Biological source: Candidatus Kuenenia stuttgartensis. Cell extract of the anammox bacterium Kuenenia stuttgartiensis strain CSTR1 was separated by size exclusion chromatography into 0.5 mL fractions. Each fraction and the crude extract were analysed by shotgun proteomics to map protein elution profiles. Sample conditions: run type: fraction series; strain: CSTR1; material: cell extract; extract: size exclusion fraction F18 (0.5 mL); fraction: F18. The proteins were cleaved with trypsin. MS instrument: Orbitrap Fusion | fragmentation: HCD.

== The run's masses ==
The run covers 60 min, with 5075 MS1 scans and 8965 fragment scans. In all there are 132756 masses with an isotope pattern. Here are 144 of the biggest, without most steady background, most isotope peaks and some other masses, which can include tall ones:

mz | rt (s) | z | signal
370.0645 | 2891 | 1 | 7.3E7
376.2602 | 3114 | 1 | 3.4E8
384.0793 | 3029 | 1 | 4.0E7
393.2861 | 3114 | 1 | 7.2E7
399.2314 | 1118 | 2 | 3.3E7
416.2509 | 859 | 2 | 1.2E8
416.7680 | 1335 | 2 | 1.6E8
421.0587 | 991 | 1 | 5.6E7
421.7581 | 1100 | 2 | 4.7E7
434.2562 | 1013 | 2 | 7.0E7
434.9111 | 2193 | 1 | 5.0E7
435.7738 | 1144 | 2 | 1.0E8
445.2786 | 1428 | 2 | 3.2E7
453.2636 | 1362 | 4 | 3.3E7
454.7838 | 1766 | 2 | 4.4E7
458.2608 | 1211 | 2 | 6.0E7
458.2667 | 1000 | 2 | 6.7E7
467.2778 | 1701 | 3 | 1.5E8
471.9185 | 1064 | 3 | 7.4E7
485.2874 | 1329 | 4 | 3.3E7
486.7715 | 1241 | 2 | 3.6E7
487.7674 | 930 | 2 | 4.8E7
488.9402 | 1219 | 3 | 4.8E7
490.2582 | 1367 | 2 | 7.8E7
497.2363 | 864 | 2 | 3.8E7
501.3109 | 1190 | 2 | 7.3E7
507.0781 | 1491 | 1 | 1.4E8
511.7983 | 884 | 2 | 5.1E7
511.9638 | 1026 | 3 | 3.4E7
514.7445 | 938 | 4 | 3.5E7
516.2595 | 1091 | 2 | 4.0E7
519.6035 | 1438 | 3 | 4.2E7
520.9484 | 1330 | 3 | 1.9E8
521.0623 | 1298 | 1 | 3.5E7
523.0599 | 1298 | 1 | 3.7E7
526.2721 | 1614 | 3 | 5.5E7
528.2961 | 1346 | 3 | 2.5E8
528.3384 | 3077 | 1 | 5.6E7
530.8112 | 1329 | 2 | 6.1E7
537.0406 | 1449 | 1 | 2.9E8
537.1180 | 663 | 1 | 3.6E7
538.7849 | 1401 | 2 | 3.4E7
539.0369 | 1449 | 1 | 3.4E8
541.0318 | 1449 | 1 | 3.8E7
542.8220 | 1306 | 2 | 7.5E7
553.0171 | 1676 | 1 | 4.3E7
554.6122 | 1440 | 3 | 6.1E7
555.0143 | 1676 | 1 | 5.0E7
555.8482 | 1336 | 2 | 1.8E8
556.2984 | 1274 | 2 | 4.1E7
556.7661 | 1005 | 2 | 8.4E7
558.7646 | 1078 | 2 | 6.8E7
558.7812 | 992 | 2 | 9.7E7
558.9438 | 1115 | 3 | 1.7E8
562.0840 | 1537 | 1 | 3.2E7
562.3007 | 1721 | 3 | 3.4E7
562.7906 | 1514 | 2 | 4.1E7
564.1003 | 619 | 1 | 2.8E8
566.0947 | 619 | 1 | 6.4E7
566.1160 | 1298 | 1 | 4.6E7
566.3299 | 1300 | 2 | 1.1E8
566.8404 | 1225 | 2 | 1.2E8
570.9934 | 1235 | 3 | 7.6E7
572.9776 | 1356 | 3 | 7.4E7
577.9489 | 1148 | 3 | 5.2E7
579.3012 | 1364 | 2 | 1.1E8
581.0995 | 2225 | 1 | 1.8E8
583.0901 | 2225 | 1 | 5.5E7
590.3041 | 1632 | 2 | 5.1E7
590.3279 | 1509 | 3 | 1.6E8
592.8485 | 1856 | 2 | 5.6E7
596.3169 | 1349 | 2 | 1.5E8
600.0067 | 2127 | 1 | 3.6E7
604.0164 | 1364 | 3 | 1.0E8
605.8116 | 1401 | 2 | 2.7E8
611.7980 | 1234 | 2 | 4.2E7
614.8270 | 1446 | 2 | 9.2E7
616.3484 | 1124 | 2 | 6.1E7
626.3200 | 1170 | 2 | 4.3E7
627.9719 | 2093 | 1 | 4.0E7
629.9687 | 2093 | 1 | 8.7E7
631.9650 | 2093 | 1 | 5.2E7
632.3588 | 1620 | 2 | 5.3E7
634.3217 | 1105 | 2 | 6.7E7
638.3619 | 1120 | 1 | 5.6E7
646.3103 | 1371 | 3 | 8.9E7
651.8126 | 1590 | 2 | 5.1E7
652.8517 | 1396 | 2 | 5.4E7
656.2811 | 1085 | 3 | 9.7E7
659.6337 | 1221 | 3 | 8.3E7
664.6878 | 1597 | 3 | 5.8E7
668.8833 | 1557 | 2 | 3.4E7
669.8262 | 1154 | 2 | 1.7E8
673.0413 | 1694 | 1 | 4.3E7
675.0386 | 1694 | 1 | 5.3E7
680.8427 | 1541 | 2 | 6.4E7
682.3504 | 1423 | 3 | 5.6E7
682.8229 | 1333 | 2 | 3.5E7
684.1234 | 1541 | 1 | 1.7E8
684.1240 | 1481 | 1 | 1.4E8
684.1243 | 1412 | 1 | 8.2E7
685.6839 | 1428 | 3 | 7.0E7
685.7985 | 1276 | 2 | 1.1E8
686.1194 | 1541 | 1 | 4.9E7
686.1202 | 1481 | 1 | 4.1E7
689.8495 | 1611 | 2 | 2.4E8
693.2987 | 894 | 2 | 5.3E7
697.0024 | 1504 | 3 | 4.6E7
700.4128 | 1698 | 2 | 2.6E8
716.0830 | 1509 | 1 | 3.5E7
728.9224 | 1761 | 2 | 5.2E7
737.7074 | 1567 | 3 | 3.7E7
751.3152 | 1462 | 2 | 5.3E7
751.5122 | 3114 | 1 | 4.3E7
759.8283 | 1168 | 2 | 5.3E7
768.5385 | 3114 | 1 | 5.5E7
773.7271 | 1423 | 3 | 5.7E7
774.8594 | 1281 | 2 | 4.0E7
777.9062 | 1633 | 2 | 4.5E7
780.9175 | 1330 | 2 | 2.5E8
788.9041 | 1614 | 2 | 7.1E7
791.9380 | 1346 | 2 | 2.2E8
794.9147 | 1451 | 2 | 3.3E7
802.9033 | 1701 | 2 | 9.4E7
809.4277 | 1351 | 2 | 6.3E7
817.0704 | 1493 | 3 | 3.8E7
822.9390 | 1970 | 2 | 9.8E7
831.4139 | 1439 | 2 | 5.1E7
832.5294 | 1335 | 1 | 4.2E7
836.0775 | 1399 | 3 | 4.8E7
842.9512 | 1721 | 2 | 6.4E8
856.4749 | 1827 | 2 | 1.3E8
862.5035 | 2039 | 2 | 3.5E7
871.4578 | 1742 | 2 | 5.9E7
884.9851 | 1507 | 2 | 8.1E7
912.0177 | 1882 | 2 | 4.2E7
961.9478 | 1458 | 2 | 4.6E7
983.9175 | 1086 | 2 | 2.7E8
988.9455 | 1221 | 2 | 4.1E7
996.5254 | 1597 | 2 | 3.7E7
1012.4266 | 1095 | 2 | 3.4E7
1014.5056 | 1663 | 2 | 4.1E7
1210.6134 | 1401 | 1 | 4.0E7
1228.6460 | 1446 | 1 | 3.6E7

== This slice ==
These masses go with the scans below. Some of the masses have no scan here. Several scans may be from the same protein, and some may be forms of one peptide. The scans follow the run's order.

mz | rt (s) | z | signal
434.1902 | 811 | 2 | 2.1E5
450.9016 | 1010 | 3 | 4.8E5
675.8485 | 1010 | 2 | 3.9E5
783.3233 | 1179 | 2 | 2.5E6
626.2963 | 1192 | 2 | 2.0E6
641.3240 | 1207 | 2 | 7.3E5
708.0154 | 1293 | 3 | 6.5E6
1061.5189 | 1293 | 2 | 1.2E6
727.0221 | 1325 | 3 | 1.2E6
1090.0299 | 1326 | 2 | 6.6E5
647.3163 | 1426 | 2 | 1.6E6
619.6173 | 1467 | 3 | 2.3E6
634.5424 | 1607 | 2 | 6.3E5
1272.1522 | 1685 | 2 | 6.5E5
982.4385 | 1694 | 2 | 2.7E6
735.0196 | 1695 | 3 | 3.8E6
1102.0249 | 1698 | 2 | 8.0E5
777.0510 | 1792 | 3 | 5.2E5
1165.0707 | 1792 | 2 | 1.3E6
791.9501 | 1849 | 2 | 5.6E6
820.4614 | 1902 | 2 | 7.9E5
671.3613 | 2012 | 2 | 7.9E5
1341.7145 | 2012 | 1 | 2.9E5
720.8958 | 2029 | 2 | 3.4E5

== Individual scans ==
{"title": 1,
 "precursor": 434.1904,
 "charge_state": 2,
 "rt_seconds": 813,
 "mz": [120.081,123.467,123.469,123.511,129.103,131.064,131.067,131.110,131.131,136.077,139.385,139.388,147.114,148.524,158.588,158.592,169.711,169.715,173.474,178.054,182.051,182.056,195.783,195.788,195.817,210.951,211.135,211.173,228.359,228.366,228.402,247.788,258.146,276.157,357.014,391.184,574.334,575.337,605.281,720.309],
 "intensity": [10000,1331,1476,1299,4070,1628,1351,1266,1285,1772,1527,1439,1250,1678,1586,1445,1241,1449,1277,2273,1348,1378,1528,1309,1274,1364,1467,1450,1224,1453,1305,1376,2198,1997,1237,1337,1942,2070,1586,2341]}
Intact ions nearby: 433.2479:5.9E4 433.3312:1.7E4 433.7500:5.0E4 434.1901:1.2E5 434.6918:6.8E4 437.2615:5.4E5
Potential peptides:
#1 FDDVDEK 0.99
Identified fragments:
120.081 Imm-F
129.103 y1-18
147.114 y1
258.146 y2-18
276.157 y2
391.184 y3
605.281 y5
720.309 y6

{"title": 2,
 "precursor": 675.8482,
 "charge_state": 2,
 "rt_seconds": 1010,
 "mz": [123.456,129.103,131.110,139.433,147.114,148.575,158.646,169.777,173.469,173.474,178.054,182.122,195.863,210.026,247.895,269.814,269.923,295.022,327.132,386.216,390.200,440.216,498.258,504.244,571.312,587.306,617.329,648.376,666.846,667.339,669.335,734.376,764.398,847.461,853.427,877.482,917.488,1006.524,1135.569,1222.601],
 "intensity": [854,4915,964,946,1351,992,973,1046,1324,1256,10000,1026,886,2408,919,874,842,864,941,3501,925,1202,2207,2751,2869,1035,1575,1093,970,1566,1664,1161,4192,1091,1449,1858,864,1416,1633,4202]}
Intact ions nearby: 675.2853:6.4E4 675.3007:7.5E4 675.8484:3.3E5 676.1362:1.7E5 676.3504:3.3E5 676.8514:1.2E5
Potential peptides:
#1 KSEEIFINNEK 0.99
Identified fragments:
129.103 y1-18
147.114 y1
390.200 y3
504.244 y4
587.306 b5
617.329 y5
666.846 precursor-18^2
667.339 precursor-17^2
734.376 b6
764.398 y6
847.461 b7
877.482 y7
1006.524 y8
1135.569 y9
1222.601 y10

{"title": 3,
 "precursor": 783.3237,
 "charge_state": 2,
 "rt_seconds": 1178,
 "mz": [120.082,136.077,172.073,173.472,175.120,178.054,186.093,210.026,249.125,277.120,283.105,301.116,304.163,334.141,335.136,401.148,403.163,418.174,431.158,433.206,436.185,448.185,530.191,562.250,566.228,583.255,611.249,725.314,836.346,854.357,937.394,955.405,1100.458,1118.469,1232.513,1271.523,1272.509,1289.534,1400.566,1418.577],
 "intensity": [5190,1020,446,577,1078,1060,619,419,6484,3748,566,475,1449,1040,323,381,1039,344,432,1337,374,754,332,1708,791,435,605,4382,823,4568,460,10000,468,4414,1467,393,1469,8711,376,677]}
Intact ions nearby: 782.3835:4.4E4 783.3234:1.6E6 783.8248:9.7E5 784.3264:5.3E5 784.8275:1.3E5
Potential peptides:
#1 FEGNYTEYEEER 0.99
Identified fragments:
120.082 Imm-F
136.077 Imm-Y
172.073 internal-GN
175.120 y1
249.125 a2
277.120 b2
283.105 internal-EGN-18
301.116 internal-EGN
304.163 y2
334.141 b3
335.136 internal-GNY
431.158 b4-17
433.206 y3
436.185 internal-GNYT
448.185 b4
562.250 y4
583.255 a5
611.249 b5
725.314 y5
836.346 y6-18
854.357 y6
937.394 y7-18
955.405 y7
1100.458 y8-18
1118.469 y8
1232.513 y9
1271.523 y10-18
1272.509 y10-17
1289.534 y10
1400.566 y11-18
1418.577 y11

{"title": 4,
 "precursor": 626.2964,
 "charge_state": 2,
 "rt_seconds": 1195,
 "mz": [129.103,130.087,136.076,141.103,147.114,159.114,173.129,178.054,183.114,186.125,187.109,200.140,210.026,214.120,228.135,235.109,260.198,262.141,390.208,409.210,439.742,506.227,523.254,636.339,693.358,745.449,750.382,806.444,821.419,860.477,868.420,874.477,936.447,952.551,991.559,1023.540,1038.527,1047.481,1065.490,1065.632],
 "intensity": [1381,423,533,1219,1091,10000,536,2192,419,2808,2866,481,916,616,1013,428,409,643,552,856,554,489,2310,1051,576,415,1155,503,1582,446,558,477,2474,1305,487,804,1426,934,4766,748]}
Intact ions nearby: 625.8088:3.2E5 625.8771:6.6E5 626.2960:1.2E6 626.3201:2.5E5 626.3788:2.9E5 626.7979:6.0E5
Potential peptides:
#1 SVEDANINFDK 0.99
Identified fragments:
129.103 y1-18
130.087 y1-17
147.114 y1
159.114 a2
187.109 b2
200.140 internal-NI-28
228.135 internal-NI
262.141 y2
409.210 y3
506.227 y4-17
523.254 y4
636.339 y5
750.382 y6
821.419 y7
936.447 y8
1047.481 y9-18
1065.490 y9

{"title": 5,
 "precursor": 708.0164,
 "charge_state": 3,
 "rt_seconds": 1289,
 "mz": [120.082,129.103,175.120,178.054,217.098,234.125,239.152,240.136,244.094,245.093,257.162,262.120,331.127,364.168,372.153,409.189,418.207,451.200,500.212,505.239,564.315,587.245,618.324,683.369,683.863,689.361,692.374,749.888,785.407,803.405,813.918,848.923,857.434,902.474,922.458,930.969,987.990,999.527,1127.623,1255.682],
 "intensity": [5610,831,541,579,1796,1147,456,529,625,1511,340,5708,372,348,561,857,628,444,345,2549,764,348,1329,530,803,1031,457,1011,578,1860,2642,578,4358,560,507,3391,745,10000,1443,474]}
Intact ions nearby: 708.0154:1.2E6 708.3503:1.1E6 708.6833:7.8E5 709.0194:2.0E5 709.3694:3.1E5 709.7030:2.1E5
Potential peptides:
#1 FNFSGADQQKPVNAISGGER 0.99
Identified fragments:
120.082 Imm-F
175.120 y1
234.125 a2
244.094 internal-DQ
245.093 b2-17
257.162 internal-QK
262.120 b2
331.127 internal-SGAD
372.153 internal-DQQ
409.189 b3
418.207 y4
505.239 y5
564.315 y11^2
618.324 y6
683.369 y13-18^2
683.863 y13-17^2
689.361 y7
692.374 y13^2
749.888 y14^2
785.407 y15^2
803.405 y8
813.918 y16^2
848.923 y17-17^2
857.434 y17^2
902.474 y9
922.458 y18-17^2
930.969 y18^2
987.990 y19^2
999.527 y10
1127.623 y11
1255.682 y12

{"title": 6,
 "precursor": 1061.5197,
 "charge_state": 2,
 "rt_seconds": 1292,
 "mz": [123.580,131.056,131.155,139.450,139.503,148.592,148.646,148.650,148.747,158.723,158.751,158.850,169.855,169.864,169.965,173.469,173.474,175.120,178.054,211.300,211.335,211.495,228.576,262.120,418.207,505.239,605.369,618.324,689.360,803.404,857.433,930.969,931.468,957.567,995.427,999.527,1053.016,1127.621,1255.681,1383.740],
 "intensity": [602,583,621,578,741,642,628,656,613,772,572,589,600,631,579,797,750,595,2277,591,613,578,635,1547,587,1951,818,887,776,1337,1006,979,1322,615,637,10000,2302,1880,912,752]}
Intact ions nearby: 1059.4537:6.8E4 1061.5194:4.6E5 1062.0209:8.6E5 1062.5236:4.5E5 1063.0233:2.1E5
Same neutral mass as scan 5, at another charge and at about the same time. The peaks in common include scan 5's y6, y7, y8, y10, y11, y12, y17^2 and y18^2.
Potential peptides:
#1 FNFSGADQQKPVNAISGGER 0.99
Identified fragments:
175.120 y1
262.120 b2
418.207 y4
505.239 y5
618.324 y6
689.360 y7
803.404 y8
857.433 y17^2
930.969 y18^2
931.468 y18^2 M+1
995.427 b9
999.527 y10
1053.016 precursor-17^2
1127.621 y11
1255.681 y12
1383.740 y13

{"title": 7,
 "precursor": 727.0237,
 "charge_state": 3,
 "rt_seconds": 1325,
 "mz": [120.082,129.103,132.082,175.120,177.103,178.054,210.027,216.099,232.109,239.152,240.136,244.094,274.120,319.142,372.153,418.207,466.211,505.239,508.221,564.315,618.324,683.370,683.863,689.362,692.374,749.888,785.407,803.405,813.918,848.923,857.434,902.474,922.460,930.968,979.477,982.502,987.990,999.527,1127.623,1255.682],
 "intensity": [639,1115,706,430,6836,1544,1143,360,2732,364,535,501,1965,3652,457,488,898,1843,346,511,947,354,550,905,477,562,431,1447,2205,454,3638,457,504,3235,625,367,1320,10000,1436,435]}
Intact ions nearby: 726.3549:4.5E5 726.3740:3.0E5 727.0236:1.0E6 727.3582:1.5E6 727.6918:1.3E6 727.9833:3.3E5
Relative to scan 5, the neutral mass is about 57.02 Da heavier. Shared peaks include that scan's y12, y13^2, y14^2, y15^2, y16^2, y17^2, y18^2 and y19^2. Shifted by that mass: scan 5's b2 to 319.142, b3 to 466.211.
Potential peptides:
#1 (+57.02)-FNFSGADQQKPVNAISGGER 0.85
#2 other 0.15
Identified fragments:
120.082 Imm-F
175.120 y1
177.103 a1
216.099 internal-SGA
244.094 internal-DQ
319.142 b2
372.153 internal-DQQ
418.207 y4
466.211 b3
505.239 y5
564.315 y11^2
618.324 y6
683.370 y13-18^2
683.863 y13-17^2
689.362 y7
692.374 y13^2
749.888 y14^2
785.407 y15^2
803.405 y8
813.918 y16^2
848.923 y17-17^2
857.434 y17^2
902.474 y9
922.460 y18-17^2
930.968 y18^2
979.477 y19-17^2
982.502 y10-17
987.990 y19^2
999.527 y10
1127.623 y11
1255.682 y12

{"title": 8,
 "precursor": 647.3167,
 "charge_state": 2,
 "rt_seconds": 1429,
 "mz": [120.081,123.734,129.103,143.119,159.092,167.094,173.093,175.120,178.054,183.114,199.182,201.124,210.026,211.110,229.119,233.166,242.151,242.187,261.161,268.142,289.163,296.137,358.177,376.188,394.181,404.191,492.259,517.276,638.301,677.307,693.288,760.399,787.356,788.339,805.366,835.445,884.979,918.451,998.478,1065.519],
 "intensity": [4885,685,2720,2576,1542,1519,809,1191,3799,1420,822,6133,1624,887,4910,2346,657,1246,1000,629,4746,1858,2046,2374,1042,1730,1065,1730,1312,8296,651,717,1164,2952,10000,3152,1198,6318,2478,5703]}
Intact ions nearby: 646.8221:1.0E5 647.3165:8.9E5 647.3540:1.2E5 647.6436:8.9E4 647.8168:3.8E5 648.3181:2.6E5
Potential peptides:
#1 EVFLQC(+57.02)IDNR 0.99
Identified fragments:
120.081 Imm-F
175.120 y1
201.124 a2
211.110 b2-18
229.119 b2
233.166 internal-FL-28
242.151 internal-LQ
261.161 internal-FL
289.163 y2
358.177 b3-18
376.188 b3
394.181 y6-18^2
404.191 y3
517.276 y4
677.307 y5
787.356 y6-18
788.339 y6-17
805.366 y6
918.451 y7
1065.519 y8

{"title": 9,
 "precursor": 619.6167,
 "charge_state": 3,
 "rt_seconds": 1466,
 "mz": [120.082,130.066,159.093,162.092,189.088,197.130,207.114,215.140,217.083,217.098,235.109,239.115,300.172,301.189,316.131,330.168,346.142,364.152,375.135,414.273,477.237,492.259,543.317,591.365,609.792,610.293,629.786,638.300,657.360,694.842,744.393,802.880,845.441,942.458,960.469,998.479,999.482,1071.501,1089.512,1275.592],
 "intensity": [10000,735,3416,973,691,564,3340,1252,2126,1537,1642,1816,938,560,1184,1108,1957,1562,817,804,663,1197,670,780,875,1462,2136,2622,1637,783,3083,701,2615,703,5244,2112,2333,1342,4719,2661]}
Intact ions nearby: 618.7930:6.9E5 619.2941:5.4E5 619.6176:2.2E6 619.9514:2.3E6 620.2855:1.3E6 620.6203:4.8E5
Potential peptides:
#1 SEVSALEVHHC(+57.02)DKC(+57.02)GK selected as M+1 0.30
#2 other 0.70
Identified fragments:
189.088 a2
217.083 b2
492.259 y4
1071.501 b10-18
1089.512 b10

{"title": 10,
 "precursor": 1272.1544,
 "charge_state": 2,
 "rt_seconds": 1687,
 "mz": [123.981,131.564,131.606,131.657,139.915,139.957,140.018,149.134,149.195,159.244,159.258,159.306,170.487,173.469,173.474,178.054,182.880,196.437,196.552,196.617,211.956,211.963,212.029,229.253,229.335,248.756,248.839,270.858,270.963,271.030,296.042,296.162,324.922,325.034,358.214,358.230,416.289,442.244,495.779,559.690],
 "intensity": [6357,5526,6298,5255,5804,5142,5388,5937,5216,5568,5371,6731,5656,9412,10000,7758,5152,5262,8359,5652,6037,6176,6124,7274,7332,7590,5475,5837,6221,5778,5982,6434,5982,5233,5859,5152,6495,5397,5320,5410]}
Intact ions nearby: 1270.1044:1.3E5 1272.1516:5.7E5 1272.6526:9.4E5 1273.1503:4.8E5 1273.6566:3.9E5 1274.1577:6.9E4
Potential peptides:
#1 GIRPALQADGGDIELVDYEDGIVK 0.60
#2 other 0.40
Identified fragments:
416.289 y4

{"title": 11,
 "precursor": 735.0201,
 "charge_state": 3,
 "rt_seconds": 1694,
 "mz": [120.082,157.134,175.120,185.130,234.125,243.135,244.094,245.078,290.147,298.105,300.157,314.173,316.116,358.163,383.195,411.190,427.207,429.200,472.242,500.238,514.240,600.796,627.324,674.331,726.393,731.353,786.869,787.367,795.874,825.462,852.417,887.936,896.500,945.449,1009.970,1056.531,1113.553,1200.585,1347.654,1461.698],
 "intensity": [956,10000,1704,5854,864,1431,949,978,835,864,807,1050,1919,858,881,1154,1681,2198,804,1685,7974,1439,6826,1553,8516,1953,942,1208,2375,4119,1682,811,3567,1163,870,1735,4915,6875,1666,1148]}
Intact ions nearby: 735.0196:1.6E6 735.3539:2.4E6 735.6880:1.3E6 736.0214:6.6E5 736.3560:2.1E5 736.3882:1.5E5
Potential peptides:
#1 ALEDALENFSGC(+57.02)AVVISHDR 0.99
Identified fragments:
120.082 Imm-F
157.134 a2
175.120 y1
185.130 b2
243.135 internal-LE
244.094 internal-EN
245.078 internal-ED
290.147 y2
298.105 internal-EDA-18
300.157 internal-DAL
314.173 b3
316.116 internal-EDA
358.163 internal-LED
411.190 b4-18
427.207 y3
429.200 b4
472.242 a5
500.238 b5
514.240 y4
600.796 y11^2
627.324 y5
674.331 y12^2
726.393 y6
731.353 y13^2
786.869 y14-18^2
787.367 y14-17^2
795.874 y14^2
825.462 y7
852.417 y15^2
887.936 y16^2
896.500 y8
945.449 y17^2
1009.970 y18^2
1056.531 y9
1113.553 y10
1200.585 y11
1347.654 y12
1461.698 y13

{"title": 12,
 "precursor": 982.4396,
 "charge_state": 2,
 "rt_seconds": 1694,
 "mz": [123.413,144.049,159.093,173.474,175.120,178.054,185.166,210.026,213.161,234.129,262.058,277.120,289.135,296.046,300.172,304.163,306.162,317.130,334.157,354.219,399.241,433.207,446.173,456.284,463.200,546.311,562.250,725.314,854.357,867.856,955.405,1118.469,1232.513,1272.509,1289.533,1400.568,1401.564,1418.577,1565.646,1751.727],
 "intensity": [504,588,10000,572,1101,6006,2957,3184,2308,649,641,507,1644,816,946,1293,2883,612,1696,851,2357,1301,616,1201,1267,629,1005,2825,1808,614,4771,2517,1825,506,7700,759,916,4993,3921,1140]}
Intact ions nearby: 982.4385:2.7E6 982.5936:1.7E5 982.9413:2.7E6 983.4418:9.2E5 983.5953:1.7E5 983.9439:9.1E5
Against scan 3, this peptide measures about 398.23 Da heavier. The peaks in common include that scan's y4, y5, y6, y7, y8, y9, y10 and y11.
Potential peptides:
#1 VIWFEGNYTEYEEER 0.99
Identified fragments:
159.093 Imm-W
175.120 y1
185.166 a2
213.161 b2
277.120 internal-FE
300.172 internal-IW
304.163 y2
306.162 internal-WF-28
334.157 internal-WF
399.241 b3
433.207 y3
463.200 internal-WFE
546.311 b4
562.250 y4
725.314 y5
854.357 y6
867.856 y13-17^2
955.405 y7
1118.469 y8
1232.513 y9
1272.509 y10-17
1289.533 y10
1400.568 y11-18
1401.564 y11-18 M+1
1418.577 y11
1565.646 y12
1751.727 y13

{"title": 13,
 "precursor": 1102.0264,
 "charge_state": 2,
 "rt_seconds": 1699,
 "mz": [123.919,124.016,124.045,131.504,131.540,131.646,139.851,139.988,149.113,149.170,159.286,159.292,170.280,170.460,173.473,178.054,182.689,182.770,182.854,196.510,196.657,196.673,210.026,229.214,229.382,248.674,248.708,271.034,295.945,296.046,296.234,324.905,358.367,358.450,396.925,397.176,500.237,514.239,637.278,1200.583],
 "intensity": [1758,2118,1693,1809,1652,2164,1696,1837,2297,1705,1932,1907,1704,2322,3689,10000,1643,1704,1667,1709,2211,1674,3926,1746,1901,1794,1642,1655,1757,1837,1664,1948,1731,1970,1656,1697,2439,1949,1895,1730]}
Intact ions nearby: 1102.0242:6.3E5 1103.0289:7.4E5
Same neutral mass as scan 11, at another charge and at about the same time. Recurring here: scan 11's b5, y4 and y11.
Potential peptides:
#1 ALEDALENFSGC(+57.02)AVVISHDR 0.60
#2 other 0.40
Identified fragments:
500.237 b5
514.239 y4
1200.583 y11

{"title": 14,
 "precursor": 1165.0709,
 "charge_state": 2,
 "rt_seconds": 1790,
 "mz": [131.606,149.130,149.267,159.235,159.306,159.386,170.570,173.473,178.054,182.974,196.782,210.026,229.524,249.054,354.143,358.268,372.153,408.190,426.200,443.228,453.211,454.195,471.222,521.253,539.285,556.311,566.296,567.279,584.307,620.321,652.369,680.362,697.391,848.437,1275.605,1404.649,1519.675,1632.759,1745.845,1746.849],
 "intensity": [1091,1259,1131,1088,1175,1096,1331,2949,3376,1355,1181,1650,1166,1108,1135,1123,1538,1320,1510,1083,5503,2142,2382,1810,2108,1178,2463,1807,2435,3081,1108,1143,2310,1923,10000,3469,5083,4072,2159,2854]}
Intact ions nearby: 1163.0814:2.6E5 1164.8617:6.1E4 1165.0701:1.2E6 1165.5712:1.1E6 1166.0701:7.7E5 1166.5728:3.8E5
Potential peptides:
#1 EGANVLLLDEPTNDLDVNTMR 0.99
Identified fragments:
354.143 b4-18
372.153 b4
443.228 a5
453.211 b5-18
454.195 b5-17
471.222 b5
521.253 y4
556.311 a6
566.296 b6-18
567.279 b6-17
584.307 b6
620.321 y5
680.362 b7-17
697.391 b7
848.437 y7
1275.605 y11
1404.649 y12
1519.675 y13
1632.759 y14
1745.845 y15
1746.849 y15 M+1

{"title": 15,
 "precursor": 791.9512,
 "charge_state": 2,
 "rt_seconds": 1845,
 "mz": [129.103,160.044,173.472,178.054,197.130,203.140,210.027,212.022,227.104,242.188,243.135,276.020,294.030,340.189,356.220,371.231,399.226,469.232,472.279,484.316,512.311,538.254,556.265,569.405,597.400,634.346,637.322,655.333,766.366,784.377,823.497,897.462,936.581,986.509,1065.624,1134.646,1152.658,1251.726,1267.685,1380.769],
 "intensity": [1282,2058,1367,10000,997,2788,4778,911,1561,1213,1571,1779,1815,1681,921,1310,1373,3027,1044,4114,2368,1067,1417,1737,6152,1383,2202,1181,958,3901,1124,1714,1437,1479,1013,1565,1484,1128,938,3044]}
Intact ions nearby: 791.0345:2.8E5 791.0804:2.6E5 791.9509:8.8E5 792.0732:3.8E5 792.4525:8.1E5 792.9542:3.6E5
Potential peptides:
#1 LKEIIPEIESVELA 0.99
Identified fragments:
203.140 y2
242.188 b2
340.189 internal-IPE
356.220 internal-EII
371.231 b3
469.232 internal-PEIE
484.316 b4
556.265 internal-PEIES
569.405 a5
597.400 b5
655.333 internal-PEIESV
823.497 b7
936.581 b8
986.509 y9
1065.624 b9
1134.646 b10-18
1152.658 b10
1251.726 b11
1380.769 b12

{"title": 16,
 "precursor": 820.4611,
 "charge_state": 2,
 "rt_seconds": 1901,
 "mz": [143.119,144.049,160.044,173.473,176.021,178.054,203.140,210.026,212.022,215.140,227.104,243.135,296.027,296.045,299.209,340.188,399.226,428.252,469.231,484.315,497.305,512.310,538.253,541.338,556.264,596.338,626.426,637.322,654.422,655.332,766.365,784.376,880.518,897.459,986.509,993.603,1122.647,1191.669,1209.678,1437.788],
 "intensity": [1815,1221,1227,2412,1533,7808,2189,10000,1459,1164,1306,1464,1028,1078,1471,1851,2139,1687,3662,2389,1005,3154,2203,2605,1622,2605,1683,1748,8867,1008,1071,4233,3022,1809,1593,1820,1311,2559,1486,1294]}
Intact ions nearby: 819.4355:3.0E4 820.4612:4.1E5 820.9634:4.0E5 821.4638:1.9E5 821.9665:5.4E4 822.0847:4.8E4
Against scan 15, the neutral mass is about 57.02 Da heavier. Recurring here: that scan's y2 and y9. Moved by the same mass: that scan's b2 to 299.209, b3 to 428.252, b4 to 541.338, b5 to 654.422, b7 to 880.518.
Potential peptides:
#1 (+57.02)-LKEIIPEIESVELA 0.70
#2 other 0.30
Identified fragments:
143.119 a1
203.140 y2
299.209 b2
340.188 internal-IPE
428.252 b3
469.231 internal-PEIE
484.315 internal-KEII
497.305 b8^2
541.338 b4
556.264 internal-PEIES
596.338 b10-18^2
626.426 a5
654.422 b5
655.332 internal-PEIESV
880.518 b7
986.509 y9
993.603 b8
1122.647 b9
1191.669 b10-18
1209.678 b10
1437.788 b12

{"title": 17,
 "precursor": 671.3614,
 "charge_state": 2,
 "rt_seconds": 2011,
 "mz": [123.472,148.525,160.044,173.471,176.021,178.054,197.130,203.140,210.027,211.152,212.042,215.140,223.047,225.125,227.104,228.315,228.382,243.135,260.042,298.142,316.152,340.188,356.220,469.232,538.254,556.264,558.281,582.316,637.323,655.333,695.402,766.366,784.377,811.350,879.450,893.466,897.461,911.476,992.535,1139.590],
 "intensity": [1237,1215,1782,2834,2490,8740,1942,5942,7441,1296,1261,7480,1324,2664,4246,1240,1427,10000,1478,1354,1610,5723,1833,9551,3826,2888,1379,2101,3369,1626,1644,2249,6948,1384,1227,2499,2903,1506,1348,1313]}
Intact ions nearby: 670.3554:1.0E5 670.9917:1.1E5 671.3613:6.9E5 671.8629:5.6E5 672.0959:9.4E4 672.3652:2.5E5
Relative to scan 15, this peptide measures about 241.18 Da lighter. Shared peaks include scan 15's y2. Shifted by that mass: scan 15's b4 to 243.135 (b2 here), b5 to 356.220 (b3 here), b7 to 582.316 (b5 here), b8 to 695.402 (b6 here), b10 to 911.476 (b8 here).
Potential peptides:
#1 EIIPEIESVELA 0.99
Identified fragments:
203.140 y2
215.140 a2
225.125 b2-18
243.135 b2
298.142 internal-ESV-18
316.152 internal-ESV
340.188 internal-IPE
356.220 b3
469.232 internal-PEIE
556.264 internal-PEIES
582.316 b5
655.333 internal-PEIESV
695.402 b6
893.466 b8-18
911.476 b8
992.535 b9-18
1139.590 b10

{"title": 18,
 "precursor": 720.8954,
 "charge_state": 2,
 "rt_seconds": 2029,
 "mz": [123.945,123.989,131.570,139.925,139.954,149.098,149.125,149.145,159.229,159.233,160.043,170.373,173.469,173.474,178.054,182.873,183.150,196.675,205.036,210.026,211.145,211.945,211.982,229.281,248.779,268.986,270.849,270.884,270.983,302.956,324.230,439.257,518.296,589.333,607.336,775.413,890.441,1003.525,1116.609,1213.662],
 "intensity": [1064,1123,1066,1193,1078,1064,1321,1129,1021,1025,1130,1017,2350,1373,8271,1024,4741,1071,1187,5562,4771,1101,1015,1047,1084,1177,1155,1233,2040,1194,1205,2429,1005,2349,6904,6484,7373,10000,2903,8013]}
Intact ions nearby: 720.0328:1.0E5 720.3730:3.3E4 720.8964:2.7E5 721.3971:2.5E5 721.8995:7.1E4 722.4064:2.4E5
Potential peptides:
#1 AGVPLLDWAETIR 0.99
Identified fragments:
183.150 internal-PL-28
211.145 internal-PL
324.230 internal-PLL
439.257 internal-PLLD
518.296 y4
589.333 y5
607.336 y10^2
775.413 y6
890.441 y7
1003.525 y8
1116.609 y9
1213.662 y10

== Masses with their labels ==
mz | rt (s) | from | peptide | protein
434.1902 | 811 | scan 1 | FDDVDEK | CRISPR-associated protein Csh2 (A0A6G7GMD0)
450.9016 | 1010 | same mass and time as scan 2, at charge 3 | KSEEIFINNEK | CRISPR-associated protein Csh2 (A0A6G7GMD0)
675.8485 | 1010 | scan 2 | KSEEIFINNEK | CRISPR-associated protein Csh2 (A0A6G7GMD0)
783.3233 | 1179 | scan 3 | FEGNYTEYEEER | oleB
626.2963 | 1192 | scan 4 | SVEDANINFDK | CRISPR-associated protein Csh2 (A0A6G7GMD0)
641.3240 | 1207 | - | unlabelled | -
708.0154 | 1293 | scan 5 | FNFSGADQQKPVNAISGGER | oleB
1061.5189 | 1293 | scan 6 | FNFSGADQQKPVNAISGGER | oleB
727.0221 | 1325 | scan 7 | (+57.02)-FNFSGADQQKPVNAISGGER | oleB
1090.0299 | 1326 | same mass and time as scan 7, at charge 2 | (+57.02)-FNFSGADQQKPVNAISGGER | oleB
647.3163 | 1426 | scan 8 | EVFLQC(+57.02)IDNR | CRISPR-associated protein Csh2 (A0A6G7GMD0)
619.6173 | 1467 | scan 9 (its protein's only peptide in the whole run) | SEVSALEVHHC(+57.02)DKC(+57.02)GK selected as M+1 (only a guess) | Uncharacterized protein (A0A2C9CAX8), if the peptide is right (rests on one peptide)
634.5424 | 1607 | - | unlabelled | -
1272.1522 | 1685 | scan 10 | GIRPALQADGGDIELVDYEDGIVK (uncertain) | NIF system FeS cluster assembly NifU C-terminal domain-containing protein (Q1Q0K4), if the peptide is right
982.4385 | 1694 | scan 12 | VIWFEGNYTEYEEER | oleB
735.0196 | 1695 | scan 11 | ALEDALENFSGC(+57.02)AVVISHDR | oleB
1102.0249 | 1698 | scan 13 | ALEDALENFSGC(+57.02)AVVISHDR (uncertain) | oleB, if the peptide is right
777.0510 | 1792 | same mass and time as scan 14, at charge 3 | EGANVLLLDEPTNDLDVNTMR | oleB
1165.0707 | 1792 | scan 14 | EGANVLLLDEPTNDLDVNTMR | oleB
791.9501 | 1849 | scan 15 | LKEIIPEIESVELA | NIF system FeS cluster assembly NifU C-terminal domain-containing protein (Q1Q0K4)
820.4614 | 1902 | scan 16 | (+57.02)-LKEIIPEIESVELA (uncertain) | NIF system FeS cluster assembly NifU C-terminal domain-containing protein (Q1Q0K4), if the peptide is right
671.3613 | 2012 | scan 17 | EIIPEIESVELA | NIF system FeS cluster assembly NifU C-terminal domain-containing protein (Q1Q0K4)
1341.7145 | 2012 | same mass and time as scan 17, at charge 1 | EIIPEIESVELA | NIF system FeS cluster assembly NifU C-terminal domain-containing protein (Q1Q0K4)
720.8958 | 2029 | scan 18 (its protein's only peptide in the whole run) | AGVPLLDWAETIR | Hemerythrin-like domain-containing protein (Q1PV08) (rests on one peptide)

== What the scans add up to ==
- Scans 1, 2, 4 and 8: 4 peptides of CRISPR-associated protein Csh2 (KsCSTR_13270, A0A6G7GMD0, Kuenenia stuttgartiensis). These scans cover residues 33-39, 59-69, 97-106 and 251-261 of its 317 residues.
- Scans 3, 5, 6, 7, 11, 12 and 14: 5 peptides of Energy-dependent translational throttle protein EttA (oleB, Q1Q5R4, Kuenenia stuttgartiensis). These scans cover residues 436-455, 466-506 and 525-539 of its 561 residues. Scan 13 may belong here too.
- Scans 15 and 17: 2 peptides of NIF system FeS cluster assembly NifU C-terminal domain-containing protein (KsCSTR_27240, Q1Q0K4, Kuenenia stuttgartiensis). These scans cover residues 59-72 of its 72 residues. Scans 10 and 16 may belong here too.